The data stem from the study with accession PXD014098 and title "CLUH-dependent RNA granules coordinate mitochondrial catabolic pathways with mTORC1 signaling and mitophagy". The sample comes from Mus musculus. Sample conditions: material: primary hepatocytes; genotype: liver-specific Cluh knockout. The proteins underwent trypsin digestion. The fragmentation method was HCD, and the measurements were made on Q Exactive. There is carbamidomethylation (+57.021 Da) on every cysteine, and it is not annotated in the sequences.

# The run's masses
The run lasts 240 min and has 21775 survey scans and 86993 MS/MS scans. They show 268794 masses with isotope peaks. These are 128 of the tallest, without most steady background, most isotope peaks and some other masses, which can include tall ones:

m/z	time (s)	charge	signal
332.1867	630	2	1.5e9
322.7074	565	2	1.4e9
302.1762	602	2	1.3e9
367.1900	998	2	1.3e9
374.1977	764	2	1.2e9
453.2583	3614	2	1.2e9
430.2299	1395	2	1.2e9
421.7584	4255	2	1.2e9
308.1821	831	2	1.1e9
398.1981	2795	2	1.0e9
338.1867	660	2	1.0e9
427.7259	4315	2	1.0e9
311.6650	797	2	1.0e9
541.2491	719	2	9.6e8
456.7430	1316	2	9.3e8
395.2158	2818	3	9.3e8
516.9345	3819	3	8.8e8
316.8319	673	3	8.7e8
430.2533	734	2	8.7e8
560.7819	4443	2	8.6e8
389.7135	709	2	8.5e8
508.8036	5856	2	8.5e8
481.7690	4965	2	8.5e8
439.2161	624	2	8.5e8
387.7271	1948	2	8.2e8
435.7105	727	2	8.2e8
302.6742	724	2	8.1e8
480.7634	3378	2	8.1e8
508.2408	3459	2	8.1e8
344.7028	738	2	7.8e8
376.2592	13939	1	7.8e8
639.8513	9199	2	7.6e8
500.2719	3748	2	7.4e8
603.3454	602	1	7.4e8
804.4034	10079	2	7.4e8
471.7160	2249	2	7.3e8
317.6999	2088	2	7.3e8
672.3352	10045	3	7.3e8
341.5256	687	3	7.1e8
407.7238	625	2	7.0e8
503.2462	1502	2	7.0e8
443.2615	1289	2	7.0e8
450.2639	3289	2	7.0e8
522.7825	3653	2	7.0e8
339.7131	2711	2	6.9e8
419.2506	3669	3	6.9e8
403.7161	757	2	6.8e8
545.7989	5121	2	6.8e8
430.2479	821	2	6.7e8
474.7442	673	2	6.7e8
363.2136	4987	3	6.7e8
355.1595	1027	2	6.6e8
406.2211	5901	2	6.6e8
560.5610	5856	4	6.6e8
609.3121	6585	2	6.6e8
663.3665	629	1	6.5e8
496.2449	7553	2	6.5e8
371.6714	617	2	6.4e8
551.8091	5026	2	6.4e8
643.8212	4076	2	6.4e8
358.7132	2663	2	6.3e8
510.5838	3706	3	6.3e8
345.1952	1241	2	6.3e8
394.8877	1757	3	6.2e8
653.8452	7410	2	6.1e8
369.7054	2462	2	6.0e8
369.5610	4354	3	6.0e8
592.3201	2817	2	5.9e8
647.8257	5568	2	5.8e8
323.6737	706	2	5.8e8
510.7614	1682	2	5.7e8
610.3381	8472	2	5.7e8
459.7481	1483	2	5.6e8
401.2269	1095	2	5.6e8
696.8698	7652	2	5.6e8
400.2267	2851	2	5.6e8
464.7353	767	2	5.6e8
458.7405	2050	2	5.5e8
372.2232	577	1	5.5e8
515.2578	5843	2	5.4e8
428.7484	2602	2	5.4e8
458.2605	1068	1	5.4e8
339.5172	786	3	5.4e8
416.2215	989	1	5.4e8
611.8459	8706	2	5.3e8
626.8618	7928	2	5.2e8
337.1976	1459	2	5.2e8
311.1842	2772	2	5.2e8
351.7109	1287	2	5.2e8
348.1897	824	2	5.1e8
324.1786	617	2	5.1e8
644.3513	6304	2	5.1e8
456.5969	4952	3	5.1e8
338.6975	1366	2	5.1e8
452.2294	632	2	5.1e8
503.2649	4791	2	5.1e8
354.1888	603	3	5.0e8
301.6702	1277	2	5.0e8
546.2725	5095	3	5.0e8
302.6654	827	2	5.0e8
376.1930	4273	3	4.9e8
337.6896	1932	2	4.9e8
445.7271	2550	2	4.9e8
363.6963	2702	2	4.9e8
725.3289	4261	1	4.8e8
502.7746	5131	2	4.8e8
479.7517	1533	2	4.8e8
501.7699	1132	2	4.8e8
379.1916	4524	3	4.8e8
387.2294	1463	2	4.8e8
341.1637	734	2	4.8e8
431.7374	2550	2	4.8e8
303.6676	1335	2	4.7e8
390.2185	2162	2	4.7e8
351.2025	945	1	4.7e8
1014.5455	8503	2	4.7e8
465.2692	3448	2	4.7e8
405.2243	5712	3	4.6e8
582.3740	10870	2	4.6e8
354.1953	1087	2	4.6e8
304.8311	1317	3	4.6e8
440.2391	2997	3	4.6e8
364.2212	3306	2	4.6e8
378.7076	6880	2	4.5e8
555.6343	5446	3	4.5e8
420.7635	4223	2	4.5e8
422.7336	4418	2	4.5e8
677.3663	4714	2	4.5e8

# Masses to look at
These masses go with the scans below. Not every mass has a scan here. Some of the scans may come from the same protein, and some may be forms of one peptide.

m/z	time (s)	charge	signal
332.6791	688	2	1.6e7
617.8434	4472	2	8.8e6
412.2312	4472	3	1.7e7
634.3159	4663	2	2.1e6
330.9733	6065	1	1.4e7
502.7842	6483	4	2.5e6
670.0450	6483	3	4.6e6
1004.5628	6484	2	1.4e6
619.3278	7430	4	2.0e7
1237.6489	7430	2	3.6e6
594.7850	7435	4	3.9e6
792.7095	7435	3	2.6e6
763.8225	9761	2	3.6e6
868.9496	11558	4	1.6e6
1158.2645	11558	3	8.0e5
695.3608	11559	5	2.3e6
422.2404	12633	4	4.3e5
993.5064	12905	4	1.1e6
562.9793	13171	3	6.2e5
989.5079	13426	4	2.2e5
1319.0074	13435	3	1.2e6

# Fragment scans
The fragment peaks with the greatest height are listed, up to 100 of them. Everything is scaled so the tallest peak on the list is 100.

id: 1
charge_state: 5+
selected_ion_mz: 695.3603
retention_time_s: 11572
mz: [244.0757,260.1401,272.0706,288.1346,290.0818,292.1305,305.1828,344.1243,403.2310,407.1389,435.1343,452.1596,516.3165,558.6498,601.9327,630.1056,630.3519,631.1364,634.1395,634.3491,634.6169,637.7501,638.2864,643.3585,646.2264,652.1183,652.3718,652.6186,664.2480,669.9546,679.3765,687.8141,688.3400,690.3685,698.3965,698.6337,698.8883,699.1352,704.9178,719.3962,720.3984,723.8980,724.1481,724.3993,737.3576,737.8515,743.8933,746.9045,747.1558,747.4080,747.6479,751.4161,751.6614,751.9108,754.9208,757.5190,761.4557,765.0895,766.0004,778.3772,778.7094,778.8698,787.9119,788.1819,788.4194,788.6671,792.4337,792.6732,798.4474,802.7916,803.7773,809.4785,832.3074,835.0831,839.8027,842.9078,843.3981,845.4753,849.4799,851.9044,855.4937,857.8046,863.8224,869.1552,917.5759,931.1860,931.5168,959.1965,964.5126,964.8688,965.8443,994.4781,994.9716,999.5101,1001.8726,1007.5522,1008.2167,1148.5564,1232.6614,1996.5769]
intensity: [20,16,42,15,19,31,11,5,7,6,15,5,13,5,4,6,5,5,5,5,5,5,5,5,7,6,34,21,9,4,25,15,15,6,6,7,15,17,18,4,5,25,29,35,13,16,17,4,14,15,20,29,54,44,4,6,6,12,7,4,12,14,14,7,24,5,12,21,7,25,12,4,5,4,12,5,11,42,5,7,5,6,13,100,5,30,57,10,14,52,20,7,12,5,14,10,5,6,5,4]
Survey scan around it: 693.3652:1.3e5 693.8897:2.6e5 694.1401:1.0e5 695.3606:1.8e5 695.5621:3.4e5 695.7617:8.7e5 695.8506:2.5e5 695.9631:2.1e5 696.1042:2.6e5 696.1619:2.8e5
Matched peaks:
272.0706: b2-H2O
290.0818: b2
305.1828: y3
435.1343: b3-H2O
452.1596: internal CYQ
664.2480: b5-H2O
704.9178: y12++
757.5190: y7
761.4557: y13++
765.0895: y20+++
802.7916: y21+++
845.4753: y22+++
869.1552: y23+++
931.1860: y24+++
931.5168: y24+++ iso1
964.8688: y25+++
1007.5522: y26+++
Top hit: ECYQTWAQLEREAGTQLHRQTELLLLGTK
P(correct): 90%
Protein: Peroxisomal sarcosine oxidase (Pipox, Q9D826)

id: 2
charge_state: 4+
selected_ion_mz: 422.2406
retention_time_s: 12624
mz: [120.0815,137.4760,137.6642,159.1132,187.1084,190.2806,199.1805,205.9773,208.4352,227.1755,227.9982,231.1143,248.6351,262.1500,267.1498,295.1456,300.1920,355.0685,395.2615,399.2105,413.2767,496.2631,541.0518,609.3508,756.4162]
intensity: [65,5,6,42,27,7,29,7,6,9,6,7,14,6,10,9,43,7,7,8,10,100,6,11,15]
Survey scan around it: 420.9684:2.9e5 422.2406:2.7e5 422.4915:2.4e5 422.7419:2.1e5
Matched peaks:
120.0815: Imm-F
159.1132: a2
187.1084: b2
199.1805: internal LL-CO
227.1755: internal LL
248.6351: y4++
262.1500: y2
267.1498: internal FF-CO
295.1456: internal FF
300.1920: b3
395.2615: b4-H2O
399.2105: y3
413.2767: b4
496.2631: y4
609.3508: y5
756.4162: y6
Top hit: SVLLLEQFFLPHSR
P(correct): 99%
Protein: Peroxisomal sarcosine oxidase (Pipox, Q9D826)

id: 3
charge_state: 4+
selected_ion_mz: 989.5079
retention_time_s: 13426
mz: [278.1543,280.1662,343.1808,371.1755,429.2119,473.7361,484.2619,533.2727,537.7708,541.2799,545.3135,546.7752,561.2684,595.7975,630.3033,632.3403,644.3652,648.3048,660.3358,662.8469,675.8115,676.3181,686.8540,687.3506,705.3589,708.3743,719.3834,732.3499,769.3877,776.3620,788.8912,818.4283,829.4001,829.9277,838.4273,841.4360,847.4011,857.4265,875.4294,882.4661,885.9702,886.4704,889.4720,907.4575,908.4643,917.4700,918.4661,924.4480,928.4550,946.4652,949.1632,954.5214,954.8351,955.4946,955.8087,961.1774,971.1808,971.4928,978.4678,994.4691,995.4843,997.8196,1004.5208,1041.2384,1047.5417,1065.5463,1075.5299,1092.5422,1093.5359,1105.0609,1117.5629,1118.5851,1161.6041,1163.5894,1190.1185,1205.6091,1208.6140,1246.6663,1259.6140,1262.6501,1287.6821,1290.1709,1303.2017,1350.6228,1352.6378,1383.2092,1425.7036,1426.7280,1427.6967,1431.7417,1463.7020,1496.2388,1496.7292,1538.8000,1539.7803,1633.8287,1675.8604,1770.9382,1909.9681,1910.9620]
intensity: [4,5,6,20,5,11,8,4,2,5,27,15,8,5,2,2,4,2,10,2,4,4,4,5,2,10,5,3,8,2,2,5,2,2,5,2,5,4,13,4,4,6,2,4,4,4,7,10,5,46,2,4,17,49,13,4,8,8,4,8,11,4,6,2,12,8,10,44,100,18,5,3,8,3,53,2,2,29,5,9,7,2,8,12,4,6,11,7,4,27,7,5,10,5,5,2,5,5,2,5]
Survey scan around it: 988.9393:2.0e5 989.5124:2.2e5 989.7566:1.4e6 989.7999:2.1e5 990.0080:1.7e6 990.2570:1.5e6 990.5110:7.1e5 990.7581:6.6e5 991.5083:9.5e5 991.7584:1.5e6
Matched peaks:
278.1543: y2
371.1755: internal PCI
484.2619: internal PCIL
533.2727: a6
537.7708: y10-H2O++
541.2799: internal PCILG
545.3135: y5
546.7752: y10++
561.2684: b6
632.3403: a7
660.3358: b7
708.3743: y6
829.9277: y15-NH3++
838.4273: y15++
857.4265: b9-H2O
875.4294: b9
917.4700: b26+++
918.4661: a10
924.4480: y8
928.4550: b10-H2O
946.4652: b10
954.8351: y26+++
955.4946: y17++
978.4678: y9-NH3
995.4843: y9
1047.5417: y19++
1065.5463: a11
1075.5299: b11-H2O
1092.5422: y10
1093.5359: b11
1105.0609: y20++
1161.6041: y21++
1190.1185: y22++
1246.6663: y23++
1262.6501: y12
1303.2017: y24++
1350.6228: b13
1383.2092: y25++
1425.7036: y13
1431.7417: y26++
1463.7020: b14
1538.8000: y14
1633.8287: b16
1675.8604: y15
1909.9681: y17
1910.9620: y17 iso1
Top hit: VPGSYGVSQAFPCILGLDLAPHHIYGLPASEYPGLMK
P(correct): 95%
Protein: Peroxisomal sarcosine oxidase (Pipox, Q9D826)

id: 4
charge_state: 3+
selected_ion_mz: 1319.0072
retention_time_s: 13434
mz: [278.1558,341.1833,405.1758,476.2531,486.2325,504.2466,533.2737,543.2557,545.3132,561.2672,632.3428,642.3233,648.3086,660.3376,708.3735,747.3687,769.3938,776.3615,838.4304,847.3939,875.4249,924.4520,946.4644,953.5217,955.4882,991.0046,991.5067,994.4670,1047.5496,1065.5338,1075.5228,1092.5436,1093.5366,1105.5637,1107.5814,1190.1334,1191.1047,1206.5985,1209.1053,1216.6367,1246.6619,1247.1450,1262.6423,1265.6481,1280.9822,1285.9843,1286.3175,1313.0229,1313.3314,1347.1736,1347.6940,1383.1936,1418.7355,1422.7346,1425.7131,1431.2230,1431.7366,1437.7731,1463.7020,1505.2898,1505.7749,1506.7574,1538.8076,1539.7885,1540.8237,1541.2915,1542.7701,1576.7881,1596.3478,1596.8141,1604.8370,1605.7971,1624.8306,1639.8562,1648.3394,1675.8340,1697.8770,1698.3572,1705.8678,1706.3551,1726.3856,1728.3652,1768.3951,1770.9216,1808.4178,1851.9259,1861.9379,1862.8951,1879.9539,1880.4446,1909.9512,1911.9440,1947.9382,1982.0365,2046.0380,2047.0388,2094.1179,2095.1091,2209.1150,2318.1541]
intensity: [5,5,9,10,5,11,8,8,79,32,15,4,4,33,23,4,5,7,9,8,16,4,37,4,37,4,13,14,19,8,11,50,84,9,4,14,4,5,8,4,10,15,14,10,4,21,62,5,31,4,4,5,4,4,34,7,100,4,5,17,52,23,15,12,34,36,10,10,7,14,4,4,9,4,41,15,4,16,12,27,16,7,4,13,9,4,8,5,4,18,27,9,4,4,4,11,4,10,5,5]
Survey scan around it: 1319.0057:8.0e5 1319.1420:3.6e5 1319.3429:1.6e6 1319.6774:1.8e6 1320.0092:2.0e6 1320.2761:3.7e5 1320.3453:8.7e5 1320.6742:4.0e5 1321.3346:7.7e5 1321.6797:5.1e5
Same neutral mass as scan 3, at another charge and at about the same time. Recurring here: that scan's y14, y15, y15++, y17, y17++, y19++, y23++ and y26++.
Matched peaks:
278.1558: y2
341.1833: b4
405.1758: internal PGSY
476.2531: a5
486.2325: b5-H2O
504.2466: b5
533.2737: a6
543.2557: b6-H2O
545.3132: y5
561.2672: b6
632.3428: a7
642.3233: b7-H2O
660.3376: b7
708.3735: y6
747.3687: b8
838.4304: y15++
875.4249: b9
924.4520: y8
946.4644: b10
955.4882: y17++
991.0046: y18++
1047.5496: y19++
1065.5338: a11
1075.5228: b11-H2O
1092.5436: y10
1093.5366: b11
1209.1053: b23++
1246.6619: y23++
1262.6423: y12
1265.6481: b24++
1285.9843: y36+++
1286.3175: y36+++ iso1
1313.3314: parent-NH3+++
1347.1736: b25++
1422.7346: y26-H2O++
1425.7131: y13
1431.7366: y26++
1463.7020: b14
1505.2898: y27++
1538.8076: y14
1576.7881: b15
1604.8370: y29++
1648.3394: y30++
1675.8340: y15
1697.8770: y31++
1705.8678: b32++
1706.3551: b32++ iso1
1726.3856: y32++
1861.9379: b18
1879.9539: y35++
1880.4446: y35++ iso1
1909.9512: y17
2046.0380: b20
2209.1150: y20
Top hit: VPGSYGVSQAFPCILGLDLAPHHIYGLPASEYPGLMK
P(correct): 99%
Protein: Peroxisomal sarcosine oxidase (Pipox, Q9D826)

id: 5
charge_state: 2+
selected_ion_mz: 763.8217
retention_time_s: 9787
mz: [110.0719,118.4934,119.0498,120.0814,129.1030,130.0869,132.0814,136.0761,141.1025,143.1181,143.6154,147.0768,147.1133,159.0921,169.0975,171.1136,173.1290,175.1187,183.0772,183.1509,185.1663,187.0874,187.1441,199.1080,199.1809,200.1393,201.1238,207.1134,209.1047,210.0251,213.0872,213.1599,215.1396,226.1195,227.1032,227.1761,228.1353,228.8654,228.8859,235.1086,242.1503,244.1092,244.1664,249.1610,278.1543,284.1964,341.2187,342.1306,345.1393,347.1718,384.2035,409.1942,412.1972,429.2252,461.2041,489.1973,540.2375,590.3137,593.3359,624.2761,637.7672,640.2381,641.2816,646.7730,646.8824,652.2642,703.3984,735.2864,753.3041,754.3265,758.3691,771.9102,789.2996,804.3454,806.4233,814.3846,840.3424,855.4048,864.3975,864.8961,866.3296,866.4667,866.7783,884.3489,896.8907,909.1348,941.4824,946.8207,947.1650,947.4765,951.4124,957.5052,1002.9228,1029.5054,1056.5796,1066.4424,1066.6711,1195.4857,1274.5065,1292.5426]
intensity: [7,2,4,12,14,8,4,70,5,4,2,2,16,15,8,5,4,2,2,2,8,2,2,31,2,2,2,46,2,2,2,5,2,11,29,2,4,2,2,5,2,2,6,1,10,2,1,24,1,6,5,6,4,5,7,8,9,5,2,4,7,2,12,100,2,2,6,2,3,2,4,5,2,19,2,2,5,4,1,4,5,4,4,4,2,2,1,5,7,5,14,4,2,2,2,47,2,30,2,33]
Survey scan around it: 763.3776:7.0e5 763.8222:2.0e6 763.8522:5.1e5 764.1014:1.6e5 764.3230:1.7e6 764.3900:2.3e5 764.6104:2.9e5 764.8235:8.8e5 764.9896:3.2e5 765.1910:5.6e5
Matched peaks:
120.0814: Imm-F
129.1030: y1-H2O
130.0869: y1-NH3
136.0761: Imm-Y
147.1133: y1
199.1080: internal PE-CO
207.1134: a2
227.1032: internal PE
235.1086: b2
278.1543: y2
342.1306: internal PED
409.1942: y3
461.2041: b4
489.1973: internal PEDF
540.2375: y4
637.7672: y10-H2O++
641.2816: y5
646.7730: y10++
652.2642: internal PEDFY
804.3454: y6
951.4124: y7
1066.4424: y8
1195.4857: y9
1292.5426: y10
Top hit: AYPEDFYTMMMK
P(correct): 99%
Protein: Peroxisomal sarcosine oxidase (Pipox, Q9D826)

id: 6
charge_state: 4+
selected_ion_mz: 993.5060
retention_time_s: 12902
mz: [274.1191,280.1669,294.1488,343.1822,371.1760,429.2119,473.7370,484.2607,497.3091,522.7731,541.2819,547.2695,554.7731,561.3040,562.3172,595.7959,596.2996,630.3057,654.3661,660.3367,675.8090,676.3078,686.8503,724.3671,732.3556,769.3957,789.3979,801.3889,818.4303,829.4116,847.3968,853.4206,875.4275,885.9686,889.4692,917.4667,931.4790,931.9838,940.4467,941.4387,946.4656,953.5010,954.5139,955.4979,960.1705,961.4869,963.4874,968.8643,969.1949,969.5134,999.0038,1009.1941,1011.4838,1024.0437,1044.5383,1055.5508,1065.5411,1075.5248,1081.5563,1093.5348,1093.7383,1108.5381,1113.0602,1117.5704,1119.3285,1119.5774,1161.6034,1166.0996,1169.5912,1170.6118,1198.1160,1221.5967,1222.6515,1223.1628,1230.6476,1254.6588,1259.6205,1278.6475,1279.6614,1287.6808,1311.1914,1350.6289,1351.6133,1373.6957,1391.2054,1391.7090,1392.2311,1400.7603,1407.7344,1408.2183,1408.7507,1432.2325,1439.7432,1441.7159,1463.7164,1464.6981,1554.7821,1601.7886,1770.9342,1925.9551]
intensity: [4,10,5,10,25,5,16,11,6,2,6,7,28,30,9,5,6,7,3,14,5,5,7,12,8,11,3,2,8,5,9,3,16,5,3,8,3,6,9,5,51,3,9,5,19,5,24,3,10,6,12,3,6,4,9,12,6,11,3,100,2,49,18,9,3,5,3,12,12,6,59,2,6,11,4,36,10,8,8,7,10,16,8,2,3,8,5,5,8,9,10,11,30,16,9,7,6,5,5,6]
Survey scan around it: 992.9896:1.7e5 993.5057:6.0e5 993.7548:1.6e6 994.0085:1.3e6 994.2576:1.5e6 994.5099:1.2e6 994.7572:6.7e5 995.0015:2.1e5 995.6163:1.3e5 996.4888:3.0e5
Against scan 3, the neutral mass is about 15.99 Da heavier. The peaks in common include that scan's b7, b9, b10, b11, b13, b14 and b26+++. Shifted by that mass: that scan's y2 to 294.1488, y5 to 561.3040, y6 to 724.3671, y8 to 940.4467, y9 to 1011.4838.
Matched peaks:
294.1488: y2
371.1760: internal PCI
484.2607: internal PCIL
497.3091: y5-CH4SO
522.7731: y10-CH4SO++
541.2819: internal PCILG
554.7731: y10++
561.3040: y5
654.3661: internal PCILGL
660.3367: b7
724.3671: y6
769.3957: y14-NH3++
853.4206: y7
875.4275: b9
917.4667: b26+++
940.4467: y8
946.4656: b10
960.1705: y26+++
963.4874: y17++
999.0038: y18++
1009.1941: y27+++
1011.4838: y9
1044.5383: y10-CH4SO
1055.5508: y19++
1065.5411: a11
1075.5248: b11-H2O
1093.5348: b11
1108.5381: y10
1113.0602: y20++
1169.5912: y21++
1198.1160: y22++
1222.6515: y23-CH4SO++
1223.1628: y23-CH4SO++ iso1
1254.6588: y23++
1278.6475: y12
1279.6614: y12 iso1
1311.1914: y24++
1350.6289: b13
1391.2054: y25++
1391.7090: y25++ iso1
1407.7344: y26-CH4SO++
1432.2325: b27++
1439.7432: y26++
1441.7159: y13
1463.7164: b14
1554.7821: y14
1925.9551: y17
Top hit: VPGSYGVSQAFPCILGLDLAPHHIYGLPASEYPGLM[Oxidation]K
P(correct): 98%
Protein: Peroxisomal sarcosine oxidase (Pipox, Q9D826)

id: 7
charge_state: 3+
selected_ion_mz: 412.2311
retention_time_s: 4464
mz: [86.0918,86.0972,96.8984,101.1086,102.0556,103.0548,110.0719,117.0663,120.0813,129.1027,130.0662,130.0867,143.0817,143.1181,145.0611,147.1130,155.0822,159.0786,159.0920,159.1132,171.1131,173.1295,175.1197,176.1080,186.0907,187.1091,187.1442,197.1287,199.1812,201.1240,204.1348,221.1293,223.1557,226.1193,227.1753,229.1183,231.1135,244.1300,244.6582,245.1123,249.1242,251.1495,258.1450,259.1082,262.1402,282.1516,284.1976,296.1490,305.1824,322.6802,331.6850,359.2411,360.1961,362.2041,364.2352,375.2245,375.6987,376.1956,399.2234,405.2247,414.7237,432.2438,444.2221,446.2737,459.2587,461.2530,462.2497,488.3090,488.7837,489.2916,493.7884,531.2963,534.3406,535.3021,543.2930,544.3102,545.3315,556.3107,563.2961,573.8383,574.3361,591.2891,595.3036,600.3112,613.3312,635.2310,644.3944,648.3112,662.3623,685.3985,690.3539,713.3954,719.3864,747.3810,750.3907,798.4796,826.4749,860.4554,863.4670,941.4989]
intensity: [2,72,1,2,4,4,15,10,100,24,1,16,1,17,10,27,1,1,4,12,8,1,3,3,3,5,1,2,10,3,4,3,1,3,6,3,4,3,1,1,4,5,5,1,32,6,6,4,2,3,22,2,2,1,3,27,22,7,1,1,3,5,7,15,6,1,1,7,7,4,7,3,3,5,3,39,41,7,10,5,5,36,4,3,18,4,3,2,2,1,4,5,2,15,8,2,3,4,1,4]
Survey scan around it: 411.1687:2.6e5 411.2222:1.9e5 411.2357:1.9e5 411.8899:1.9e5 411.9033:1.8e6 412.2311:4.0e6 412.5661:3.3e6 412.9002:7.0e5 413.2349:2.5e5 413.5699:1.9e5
Matched peaks:
86.0972: Imm-L/I
101.1086: Imm-K
102.0556: Imm-E
120.0813: Imm-F
129.1027: y1-H2O
130.0867: y1-NH3
143.1181: internal GL-CO
147.1130: y1
171.1131: internal GL
199.1812: internal LL-CO
201.1240: internal EV-CO
221.1293: a2
227.1753: internal LL
229.1183: internal EV
231.1135: b2-H2O
244.1300: y2-H2O
244.6582: y4++
245.1123: y2-NH3
249.1242: b2
262.1402: y2
284.1976: internal GLL
296.1490: b5++
375.2245: y3
399.2234: internal EVGL
405.2247: b3
444.2221: internal TRGE
462.2497: b4
488.3090: y4
493.7884: y9++
535.3021: y10-H2O++
544.3102: y10++
545.3315: y5
563.2961: a5
591.2891: b5
644.3944: y6
662.3623: a6
690.3539: b6
719.3864: a7
747.3810: b7
Top hit: FTRGEVGLLDK
P(correct): 99%
Protein: Peroxisomal sarcosine oxidase (Pipox, Q9D826)

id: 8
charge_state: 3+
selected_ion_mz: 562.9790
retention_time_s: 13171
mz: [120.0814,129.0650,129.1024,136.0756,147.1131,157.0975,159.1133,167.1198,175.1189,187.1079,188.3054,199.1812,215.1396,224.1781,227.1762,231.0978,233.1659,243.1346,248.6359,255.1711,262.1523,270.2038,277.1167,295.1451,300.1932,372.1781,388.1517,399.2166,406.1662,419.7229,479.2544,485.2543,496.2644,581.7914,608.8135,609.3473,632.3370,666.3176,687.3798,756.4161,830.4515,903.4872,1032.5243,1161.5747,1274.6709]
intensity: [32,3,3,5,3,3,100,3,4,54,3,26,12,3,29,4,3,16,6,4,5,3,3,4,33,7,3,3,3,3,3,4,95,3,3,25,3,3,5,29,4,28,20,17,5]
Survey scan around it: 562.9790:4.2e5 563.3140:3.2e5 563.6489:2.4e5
Compared with scan 2, this peptide measures about 0.98 Da heavier. Shared peaks include that scan's b2, b3, y2, y3, y4, y4++, y5 and y6.
Matched peaks:
120.0814: Imm-F
159.1133: a2
175.1189: y1
187.1079: b2
199.1812: internal LL-CO
215.1396: internal LE-CO
227.1762: internal LL
243.1346: internal LE
248.6359: y4++
262.1523: y2
277.1167: internal Q[Deamidated]F
295.1451: internal FF
300.1932: b3
372.1781: internal LEQ[Deamidated]
399.2166: y3
496.2644: y4
609.3473: y5
756.4161: y6
903.4872: y7
1032.5243: y8
1161.5747: y9
1274.6709: y10
Top hit: SVLLLEQ[Deamidated]FFLPHSR
P(correct): 99%
Protein: Peroxisomal sarcosine oxidase (Pipox, Q9D826)

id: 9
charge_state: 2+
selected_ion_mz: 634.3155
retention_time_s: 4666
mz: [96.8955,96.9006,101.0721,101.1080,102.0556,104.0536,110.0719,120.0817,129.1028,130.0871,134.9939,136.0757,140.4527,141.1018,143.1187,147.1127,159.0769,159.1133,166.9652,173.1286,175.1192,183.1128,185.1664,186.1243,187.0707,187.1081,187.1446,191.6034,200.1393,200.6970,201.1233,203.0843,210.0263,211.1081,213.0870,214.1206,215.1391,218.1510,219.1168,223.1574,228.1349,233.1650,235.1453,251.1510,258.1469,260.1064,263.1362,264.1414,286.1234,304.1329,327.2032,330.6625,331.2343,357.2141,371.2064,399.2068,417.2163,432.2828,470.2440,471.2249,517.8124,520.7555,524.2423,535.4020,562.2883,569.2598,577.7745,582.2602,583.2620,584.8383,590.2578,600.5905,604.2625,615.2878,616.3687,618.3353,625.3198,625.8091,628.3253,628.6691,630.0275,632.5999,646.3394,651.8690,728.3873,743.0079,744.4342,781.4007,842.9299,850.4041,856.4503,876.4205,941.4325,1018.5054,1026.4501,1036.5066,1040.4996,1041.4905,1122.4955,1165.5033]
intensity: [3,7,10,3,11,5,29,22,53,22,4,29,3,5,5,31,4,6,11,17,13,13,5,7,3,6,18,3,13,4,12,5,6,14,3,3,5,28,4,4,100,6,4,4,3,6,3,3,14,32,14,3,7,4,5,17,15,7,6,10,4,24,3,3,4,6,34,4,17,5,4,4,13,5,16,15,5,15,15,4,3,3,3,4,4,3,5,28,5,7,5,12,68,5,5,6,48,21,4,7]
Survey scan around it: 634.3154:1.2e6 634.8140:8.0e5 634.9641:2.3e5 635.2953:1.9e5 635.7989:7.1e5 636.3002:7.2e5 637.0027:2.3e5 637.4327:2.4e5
Matched peaks:
101.1080: Imm-K
102.0556: Imm-E
129.1028: y1-H2O
130.0871: y1-NH3
136.0757: Imm-Y
147.1127: y1
186.1243: internal NV-CO
200.1393: a2
211.1081: b2-NH3
214.1206: internal NV
228.1349: b2
258.1469: y2-H2O
260.1064: internal VC
327.2032: b3
520.7555: y7++
569.2598: y8-NH3++
577.7745: y8++
618.3353: y4
625.8091: parent-NH3++
781.4007: y5
941.4325: y6
1040.4996: y7
Top hit: INVCYWREK
P(correct): 99%
Protein: Peroxisomal sarcosine oxidase (Pipox, Q9D826)

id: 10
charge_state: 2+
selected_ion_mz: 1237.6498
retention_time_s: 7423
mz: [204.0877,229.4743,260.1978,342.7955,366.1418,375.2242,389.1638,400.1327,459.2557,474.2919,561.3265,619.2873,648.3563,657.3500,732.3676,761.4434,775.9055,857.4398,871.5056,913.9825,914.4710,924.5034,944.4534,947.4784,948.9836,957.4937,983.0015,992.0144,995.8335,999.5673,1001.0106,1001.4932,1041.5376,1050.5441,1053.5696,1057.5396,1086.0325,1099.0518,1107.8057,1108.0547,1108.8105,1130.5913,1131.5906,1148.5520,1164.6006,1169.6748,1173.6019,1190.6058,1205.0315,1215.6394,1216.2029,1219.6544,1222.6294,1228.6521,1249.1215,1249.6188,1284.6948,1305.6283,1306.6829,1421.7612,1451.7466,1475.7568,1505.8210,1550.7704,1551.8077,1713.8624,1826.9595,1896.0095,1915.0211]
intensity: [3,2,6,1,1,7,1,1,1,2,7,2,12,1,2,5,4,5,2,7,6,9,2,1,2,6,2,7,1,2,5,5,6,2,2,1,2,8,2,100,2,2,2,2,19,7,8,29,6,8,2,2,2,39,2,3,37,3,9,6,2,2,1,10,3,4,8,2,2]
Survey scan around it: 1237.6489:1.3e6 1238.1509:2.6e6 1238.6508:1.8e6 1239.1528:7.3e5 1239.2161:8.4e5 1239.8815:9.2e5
Matched peaks:
260.1978: y2
375.2242: y3
474.2919: y4
561.3265: y5
648.3563: y6
761.4434: y7
775.9055: b14++
857.4398: b15++
871.5056: b8
913.9825: b16++
924.5034: y8
948.9836: b17-NH3++
957.4937: b17++
992.0144: b18-H2O++
999.5673: b9
1001.0106: b18++
1041.5376: b19-H2O++
1050.5441: b19++
1057.5396: y19-H2O++
1099.0518: b20-H2O++
1108.0547: b20++
1130.5913: y20++
1164.6006: b21++
1169.6748: b11
1173.6019: y10-NH3
1190.6058: y10
1228.6521: parent-H2O++
1284.6948: b12
1305.6283: y11
1421.7612: b13
1475.7568: y13
1550.7704: b14
1713.8624: b15
1826.9595: b16
Top hit: TIQATLSRQGIDHEYLSSVDLK
P(correct): 99%
Protein: Peroxisomal sarcosine oxidase (Pipox, Q9D826)

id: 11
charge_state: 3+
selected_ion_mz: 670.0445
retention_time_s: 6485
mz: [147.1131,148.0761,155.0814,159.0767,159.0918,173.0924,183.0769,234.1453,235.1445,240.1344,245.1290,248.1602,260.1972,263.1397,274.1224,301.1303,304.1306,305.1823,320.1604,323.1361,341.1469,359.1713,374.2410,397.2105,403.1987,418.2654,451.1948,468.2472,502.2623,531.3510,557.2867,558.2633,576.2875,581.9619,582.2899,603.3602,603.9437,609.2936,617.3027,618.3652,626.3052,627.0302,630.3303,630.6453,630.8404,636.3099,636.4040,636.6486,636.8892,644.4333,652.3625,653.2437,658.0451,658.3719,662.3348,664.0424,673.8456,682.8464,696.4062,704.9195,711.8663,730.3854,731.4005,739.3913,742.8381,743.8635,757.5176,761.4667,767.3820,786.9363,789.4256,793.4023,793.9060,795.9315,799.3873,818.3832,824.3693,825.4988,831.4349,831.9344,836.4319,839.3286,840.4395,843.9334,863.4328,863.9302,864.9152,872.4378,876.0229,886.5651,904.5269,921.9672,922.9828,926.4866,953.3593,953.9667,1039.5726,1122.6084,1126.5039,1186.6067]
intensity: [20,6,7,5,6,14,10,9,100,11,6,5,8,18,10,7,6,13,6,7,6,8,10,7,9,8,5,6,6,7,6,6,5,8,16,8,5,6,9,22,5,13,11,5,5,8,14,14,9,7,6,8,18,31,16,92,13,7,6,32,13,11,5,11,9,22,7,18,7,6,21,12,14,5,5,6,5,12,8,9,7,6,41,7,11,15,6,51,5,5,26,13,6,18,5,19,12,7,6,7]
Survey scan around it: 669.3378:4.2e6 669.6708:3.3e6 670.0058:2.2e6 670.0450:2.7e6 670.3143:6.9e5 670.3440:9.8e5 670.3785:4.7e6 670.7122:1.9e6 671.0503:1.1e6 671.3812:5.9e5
Against scan 1, the neutral mass is about 1464.65 Da lighter. Recurring here: that scan's y3, y7, y12++ and y13++.
Matched peaks:
147.1131: y1
173.0924: a2
183.0769: b2-H2O
248.1602: y2
305.1823: y3
341.1469: b4-H2O
418.2654: y4
502.2623: b9-H2O++
531.3510: y5
582.2899: b6-H2O
617.3027: b11-H2O++
626.3052: b11++
627.0302: y17+++
644.4333: y6
664.0424: parent-H2O+++
673.8456: b12-H2O++
682.8464: b12++
696.4062: y12-NH3++
704.9195: y12++
730.3854: b13-H2O++
739.3913: b13++
757.5176: y7
761.4667: y13++
786.9363: b14-H2O++
795.9315: b14++
825.4988: y14++
876.0229: y15++
886.5651: y8
904.5269: y16++
922.9828: b17-NH3++
Top hit: EAGTQLHRQTELLLLGTK
P(correct): 99%
Protein: Peroxisomal sarcosine oxidase (Pipox, Q9D826)
Likely interfering peptide: VYGTVYHM[Oxidation]IHGNPFNLK (3+, m/z 669.34): y2 260.1972, b2 263.1397, b3 320.1604, y3 374.2410, y5 618.3652, y7 789.4256, y8 926.4866, y9 1039.5726, y10 1186.6067

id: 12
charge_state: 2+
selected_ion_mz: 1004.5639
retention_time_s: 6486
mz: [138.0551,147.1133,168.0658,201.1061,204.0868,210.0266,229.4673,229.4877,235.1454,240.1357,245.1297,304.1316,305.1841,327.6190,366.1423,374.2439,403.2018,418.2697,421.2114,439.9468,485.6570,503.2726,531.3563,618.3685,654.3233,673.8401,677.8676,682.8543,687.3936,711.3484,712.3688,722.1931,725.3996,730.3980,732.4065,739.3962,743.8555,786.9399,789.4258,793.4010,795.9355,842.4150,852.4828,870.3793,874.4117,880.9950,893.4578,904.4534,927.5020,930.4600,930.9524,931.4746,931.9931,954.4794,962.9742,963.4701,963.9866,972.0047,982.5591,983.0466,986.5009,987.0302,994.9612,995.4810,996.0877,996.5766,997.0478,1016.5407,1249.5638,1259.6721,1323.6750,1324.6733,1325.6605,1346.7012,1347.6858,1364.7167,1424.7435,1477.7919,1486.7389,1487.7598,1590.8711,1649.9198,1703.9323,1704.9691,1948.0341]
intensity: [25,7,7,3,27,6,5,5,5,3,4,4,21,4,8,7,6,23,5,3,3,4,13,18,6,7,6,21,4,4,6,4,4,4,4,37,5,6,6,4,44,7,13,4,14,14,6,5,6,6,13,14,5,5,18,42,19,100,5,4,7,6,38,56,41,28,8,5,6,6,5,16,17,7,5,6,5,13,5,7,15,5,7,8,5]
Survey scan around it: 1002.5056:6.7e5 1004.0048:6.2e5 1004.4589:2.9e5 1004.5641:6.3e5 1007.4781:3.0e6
The same neutral mass as scan 11, at another charge and at about the same time. The peaks in common include that scan's b12++, b13++, b14++, y1, y3, y4 and y5.
Matched peaks:
147.1133: y1
305.1841: y3
418.2697: y4
531.3563: y5
673.8401: b12-H2O++
682.8543: b12++
730.3980: b13-H2O++
739.3962: b13++
786.9399: b14-H2O++
795.9355: b14++
852.4828: b15++
880.9950: b16++
893.4578: b8
1346.7012: b12-H2O
1347.6858: b12-NH3
1364.7167: b12
1477.7919: b13
1590.8711: b14
1703.9323: b15
Top hit: EAGTQLHRQTELLLLGTK
P(correct): 90%
Protein: Peroxisomal sarcosine oxidase (Pipox, Q9D826)

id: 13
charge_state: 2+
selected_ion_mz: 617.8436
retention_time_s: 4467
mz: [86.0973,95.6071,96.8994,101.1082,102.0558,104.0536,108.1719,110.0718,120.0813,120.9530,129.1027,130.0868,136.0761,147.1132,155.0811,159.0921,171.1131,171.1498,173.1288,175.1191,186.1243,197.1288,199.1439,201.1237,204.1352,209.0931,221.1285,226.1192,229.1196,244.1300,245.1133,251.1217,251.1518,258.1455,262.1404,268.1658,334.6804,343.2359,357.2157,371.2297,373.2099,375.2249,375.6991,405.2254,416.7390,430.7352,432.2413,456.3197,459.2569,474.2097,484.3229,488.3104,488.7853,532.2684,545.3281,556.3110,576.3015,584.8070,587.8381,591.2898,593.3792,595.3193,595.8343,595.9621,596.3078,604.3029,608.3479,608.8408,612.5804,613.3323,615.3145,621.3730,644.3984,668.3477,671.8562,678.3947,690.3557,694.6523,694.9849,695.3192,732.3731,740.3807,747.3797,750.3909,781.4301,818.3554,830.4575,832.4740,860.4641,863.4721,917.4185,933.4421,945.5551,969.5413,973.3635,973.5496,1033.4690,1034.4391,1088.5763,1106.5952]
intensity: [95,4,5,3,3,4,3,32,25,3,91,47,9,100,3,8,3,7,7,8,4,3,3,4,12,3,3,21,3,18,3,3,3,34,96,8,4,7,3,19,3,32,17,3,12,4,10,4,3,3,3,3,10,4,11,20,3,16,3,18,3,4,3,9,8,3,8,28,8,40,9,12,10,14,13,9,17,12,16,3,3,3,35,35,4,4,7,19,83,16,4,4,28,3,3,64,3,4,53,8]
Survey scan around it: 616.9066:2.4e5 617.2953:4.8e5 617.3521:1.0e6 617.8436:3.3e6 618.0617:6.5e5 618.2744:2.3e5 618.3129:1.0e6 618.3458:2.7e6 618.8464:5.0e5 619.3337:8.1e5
The same neutral mass as scan 7, at another charge and at about the same time. Shared peaks include scan 7's b6, b7, y1, y2, y3, y4, y5 and y6.
Matched peaks:
86.0973: Imm-L/I
101.1082: Imm-K
102.0558: Imm-E
120.0813: Imm-F
129.1027: y1-H2O
130.0868: y1-NH3
147.1132: y1
171.1131: internal GL
201.1237: internal EV-CO
221.1285: a2
229.1196: internal EV
244.1300: y2-H2O
245.1133: y2-NH3
262.1404: y2
357.2157: y3-H2O
375.2249: y3
405.2254: b3
430.7352: b8++
488.3104: y4
545.3281: y5
591.2898: b5
608.8408: parent-H2O++
644.3984: y6
690.3557: b6
747.3797: b7
830.4575: y8
832.4740: a8
860.4641: b8
945.5551: a9
969.5413: y9-NH3
973.5496: b9
1088.5763: b10
Top hit: FTRGEVGLLDK
P(correct): 99%
Protein: Peroxisomal sarcosine oxidase (Pipox, Q9D826)

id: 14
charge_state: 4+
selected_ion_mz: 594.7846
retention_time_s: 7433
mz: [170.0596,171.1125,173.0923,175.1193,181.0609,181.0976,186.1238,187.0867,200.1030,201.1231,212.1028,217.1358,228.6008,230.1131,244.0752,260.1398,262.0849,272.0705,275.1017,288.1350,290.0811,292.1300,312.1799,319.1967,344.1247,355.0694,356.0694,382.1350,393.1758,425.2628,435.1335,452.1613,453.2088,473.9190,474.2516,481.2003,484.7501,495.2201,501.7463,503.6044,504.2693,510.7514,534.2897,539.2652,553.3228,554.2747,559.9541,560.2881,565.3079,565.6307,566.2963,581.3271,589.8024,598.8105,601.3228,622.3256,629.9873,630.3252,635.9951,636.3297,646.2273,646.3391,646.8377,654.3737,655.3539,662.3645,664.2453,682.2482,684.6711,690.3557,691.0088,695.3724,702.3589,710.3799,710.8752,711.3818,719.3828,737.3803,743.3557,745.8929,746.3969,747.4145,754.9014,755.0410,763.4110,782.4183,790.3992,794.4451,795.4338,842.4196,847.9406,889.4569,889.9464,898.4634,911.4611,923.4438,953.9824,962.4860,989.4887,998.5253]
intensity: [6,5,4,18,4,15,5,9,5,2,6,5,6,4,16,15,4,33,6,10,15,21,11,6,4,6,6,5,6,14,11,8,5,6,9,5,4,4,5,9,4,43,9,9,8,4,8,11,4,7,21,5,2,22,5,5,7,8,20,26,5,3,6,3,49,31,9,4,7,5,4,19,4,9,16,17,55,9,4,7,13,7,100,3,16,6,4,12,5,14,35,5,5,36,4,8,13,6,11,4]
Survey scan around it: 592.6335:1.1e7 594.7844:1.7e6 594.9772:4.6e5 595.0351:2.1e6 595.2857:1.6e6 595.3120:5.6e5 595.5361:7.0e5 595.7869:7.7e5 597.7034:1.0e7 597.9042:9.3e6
Against scan 1, this peptide measures about 1096.66 Da lighter. Shared peaks include that scan's b2. Moved by the same mass, divided by the ion's charge: scan 1's y23+++ to 503.6044 (y13+++ here), y24+++ to 565.6307 (y14+++ here).
Matched peaks:
175.1193: y1
200.1030: internal AQ
212.1028: internal QT-H2O
230.1131: internal QT
260.1398: internal TW-CO
262.0849: a2
272.0705: b2-H2O
288.1350: internal TW
290.0811: b2
292.1300: internal YQ
312.1799: y2
393.1758: internal YQT
425.2628: y3
435.1335: b3-H2O
452.1613: internal CYQ
503.6044: y13+++
534.2897: y9++
553.3228: y4
565.6307: y14+++
589.8024: y10-H2O++
598.8105: y10++
646.8377: y11-NH3++
654.3737: y5
655.3539: y11++
664.2453: b5-H2O
682.2482: b5
710.3799: y12-H2O++
710.8752: y12-NH3++
711.3818: y12-NH3++ iso1
719.3828: y12++
745.8929: y13-H2O++
746.3969: y13-NH3++
754.9014: y13++
847.9406: y14++
889.4569: y15-H2O++
889.9464: y15-NH3++
898.4634: y15++
911.4611: y8
953.9824: y16-NH3++
962.4860: y16++
Top hit: ECYQTWAQLEREAGTQLHR
P(correct): 99%
Protein: Peroxisomal sarcosine oxidase (Pipox, Q9D826)
Likely interfering peptide: VAGHSLGYGFVNYVTAK (3+, m/z 594.98): b2 171.1125, y3 319.1967, b6 565.3079, y5 581.3271, y6 695.3724, y7 794.4451, b9 842.4196, b10 989.4887

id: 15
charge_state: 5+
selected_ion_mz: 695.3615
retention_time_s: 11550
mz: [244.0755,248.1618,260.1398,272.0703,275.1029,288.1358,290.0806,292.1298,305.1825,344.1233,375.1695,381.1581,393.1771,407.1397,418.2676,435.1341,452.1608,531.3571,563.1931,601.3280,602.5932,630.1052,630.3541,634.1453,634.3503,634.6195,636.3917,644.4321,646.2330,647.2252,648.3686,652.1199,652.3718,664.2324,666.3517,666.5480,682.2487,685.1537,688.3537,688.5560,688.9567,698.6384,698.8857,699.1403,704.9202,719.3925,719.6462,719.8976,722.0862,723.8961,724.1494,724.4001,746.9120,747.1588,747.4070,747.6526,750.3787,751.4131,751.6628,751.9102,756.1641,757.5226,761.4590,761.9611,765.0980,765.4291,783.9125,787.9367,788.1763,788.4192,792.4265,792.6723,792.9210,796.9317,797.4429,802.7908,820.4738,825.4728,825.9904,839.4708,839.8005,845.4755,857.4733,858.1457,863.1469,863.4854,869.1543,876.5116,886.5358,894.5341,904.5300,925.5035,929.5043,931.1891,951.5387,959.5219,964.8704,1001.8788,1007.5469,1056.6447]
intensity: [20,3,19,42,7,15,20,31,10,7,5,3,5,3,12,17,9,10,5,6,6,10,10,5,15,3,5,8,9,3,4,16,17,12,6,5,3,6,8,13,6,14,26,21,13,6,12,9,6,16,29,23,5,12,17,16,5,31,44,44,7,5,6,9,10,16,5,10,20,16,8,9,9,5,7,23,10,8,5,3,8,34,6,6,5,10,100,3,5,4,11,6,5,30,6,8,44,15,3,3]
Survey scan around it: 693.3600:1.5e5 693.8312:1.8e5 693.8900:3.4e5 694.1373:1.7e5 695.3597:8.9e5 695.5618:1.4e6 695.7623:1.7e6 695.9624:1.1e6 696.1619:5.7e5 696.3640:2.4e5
Same precursor as scan 1 and at about the same time. Shared peaks include that scan's y13++, y20+++, y21+++, y22+++, y23+++, y24+++, y25+++ and y26+++.
Matched peaks:
248.1618: y2
272.0703: b2-H2O
290.0806: b2
305.1825: y3
375.1695: internal YQT-H2O
393.1771: internal YQT
418.2676: y4
435.1341: b3-H2O
452.1608: internal CYQ
531.3571: y5
563.1931: b4-H2O
636.3917: y11++
644.4321: y6
664.2324: b5-H2O
682.2487: b5
704.9202: y12++
722.0862: y19+++
757.5226: y7
761.4590: y13++
761.9611: y13++ iso1
765.0980: y20+++
765.4291: y20+++ iso1
802.7908: y21+++
845.4755: y22+++
869.1543: y23+++
904.5300: y16++
931.1891: y24+++
964.8704: y25+++
1007.5469: y26+++
Top hit: ECYQTWAQLEREAGTQLHRQTELLLLGTK
P(correct): 99%
Protein: Peroxisomal sarcosine oxidase (Pipox, Q9D826)

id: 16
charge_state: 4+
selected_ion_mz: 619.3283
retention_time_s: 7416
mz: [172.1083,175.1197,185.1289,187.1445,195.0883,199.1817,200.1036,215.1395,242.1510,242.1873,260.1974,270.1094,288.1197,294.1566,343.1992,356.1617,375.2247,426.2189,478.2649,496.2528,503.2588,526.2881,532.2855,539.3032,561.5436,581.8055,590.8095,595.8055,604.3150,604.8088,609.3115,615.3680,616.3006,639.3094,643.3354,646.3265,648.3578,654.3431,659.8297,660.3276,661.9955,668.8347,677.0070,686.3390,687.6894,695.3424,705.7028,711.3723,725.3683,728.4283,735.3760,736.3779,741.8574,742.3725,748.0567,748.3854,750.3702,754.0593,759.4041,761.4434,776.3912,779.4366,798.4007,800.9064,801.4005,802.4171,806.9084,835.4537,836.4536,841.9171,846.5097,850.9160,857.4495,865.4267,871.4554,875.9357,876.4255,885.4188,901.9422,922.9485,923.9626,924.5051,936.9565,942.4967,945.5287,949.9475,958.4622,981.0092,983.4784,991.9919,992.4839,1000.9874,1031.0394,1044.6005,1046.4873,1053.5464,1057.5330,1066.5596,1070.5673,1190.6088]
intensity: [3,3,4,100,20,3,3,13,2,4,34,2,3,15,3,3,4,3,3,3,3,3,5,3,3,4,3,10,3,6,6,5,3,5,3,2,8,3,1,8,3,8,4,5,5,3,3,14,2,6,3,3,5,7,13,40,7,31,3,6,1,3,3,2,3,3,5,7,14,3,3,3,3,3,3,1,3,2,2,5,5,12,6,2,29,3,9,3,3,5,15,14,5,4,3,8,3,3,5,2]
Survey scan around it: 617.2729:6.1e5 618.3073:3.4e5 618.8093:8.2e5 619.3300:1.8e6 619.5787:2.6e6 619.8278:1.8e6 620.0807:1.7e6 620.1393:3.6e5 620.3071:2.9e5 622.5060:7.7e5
Same neutral mass as scan 10, at another charge and at about the same time. Shared peaks include scan 10's y2, y3, y6, y7, y8 and y10.
Matched peaks:
172.1083: internal QA-CO
187.1445: a2
200.1036: internal QA
215.1395: b2
242.1510: internal IQ
242.1873: y2-H2O
260.1974: y2
343.1992: b3
375.2247: y3
595.8055: y10++
648.3578: y6
687.6894: y18+++
711.3723: b13++
754.0593: y20+++
761.4434: y7
871.4554: y15-H2O++
923.9626: y16++
924.5051: y8
991.9919: b18-H2O++
992.4839: b18-NH3++
1031.0394: y18++
1053.5464: y9
1066.5596: y19++
1190.6088: y10
Top hit: TIQATLSRQGIDHEYLSSVDLK
P(correct): 99%
Protein: Peroxisomal sarcosine oxidase (Pipox, Q9D826)

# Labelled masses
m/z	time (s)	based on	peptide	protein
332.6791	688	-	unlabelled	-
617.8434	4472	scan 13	FTRGEVGLLDK	Pipox
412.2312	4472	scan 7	FTRGEVGLLDK	Pipox
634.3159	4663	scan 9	INVCYWREK	Pipox
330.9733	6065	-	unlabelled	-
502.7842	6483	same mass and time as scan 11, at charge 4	EAGTQLHRQTELLLLGTK	Pipox
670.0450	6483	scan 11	EAGTQLHRQTELLLLGTK	Pipox
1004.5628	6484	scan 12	EAGTQLHRQTELLLLGTK	Pipox
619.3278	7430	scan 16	TIQATLSRQGIDHEYLSSVDLK	Pipox
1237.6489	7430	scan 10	TIQATLSRQGIDHEYLSSVDLK	Pipox
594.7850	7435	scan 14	ECYQTWAQLEREAGTQLHR	Pipox
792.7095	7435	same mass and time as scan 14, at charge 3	ECYQTWAQLEREAGTQLHR	Pipox
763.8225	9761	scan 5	AYPEDFYTMMMK	Pipox
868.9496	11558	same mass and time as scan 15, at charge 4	ECYQTWAQLEREAGTQLHRQTELLLLGTK	Pipox
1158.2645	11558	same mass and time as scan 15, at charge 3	ECYQTWAQLEREAGTQLHRQTELLLLGTK	Pipox
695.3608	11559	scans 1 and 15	ECYQTWAQLEREAGTQLHRQTELLLLGTK	Pipox
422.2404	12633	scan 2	SVLLLEQFFLPHSR	Pipox
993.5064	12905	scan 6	VPGSYGVSQAFPCILGLDLAPHHIYGLPASEYPGLM[Oxidation]K	Pipox
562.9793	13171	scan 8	SVLLLEQ[Deamidated]FFLPHSR	Pipox
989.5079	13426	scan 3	VPGSYGVSQAFPCILGLDLAPHHIYGLPASEYPGLMK	Pipox
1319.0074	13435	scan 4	VPGSYGVSQAFPCILGLDLAPHHIYGLPASEYPGLMK	Pipox

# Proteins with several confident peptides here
- Scans 1, 2, 3, 4, 5, 6, 7, 8, 9, 10, 11, 12, 13, 14, 15 and 16: 9 peptides of Peroxisomal sarcosine oxidase (Pipox, Q9D826). These scans cover residues 32-45, 58-98, 105-126, 134-144 and 224-269 of its 390 residues.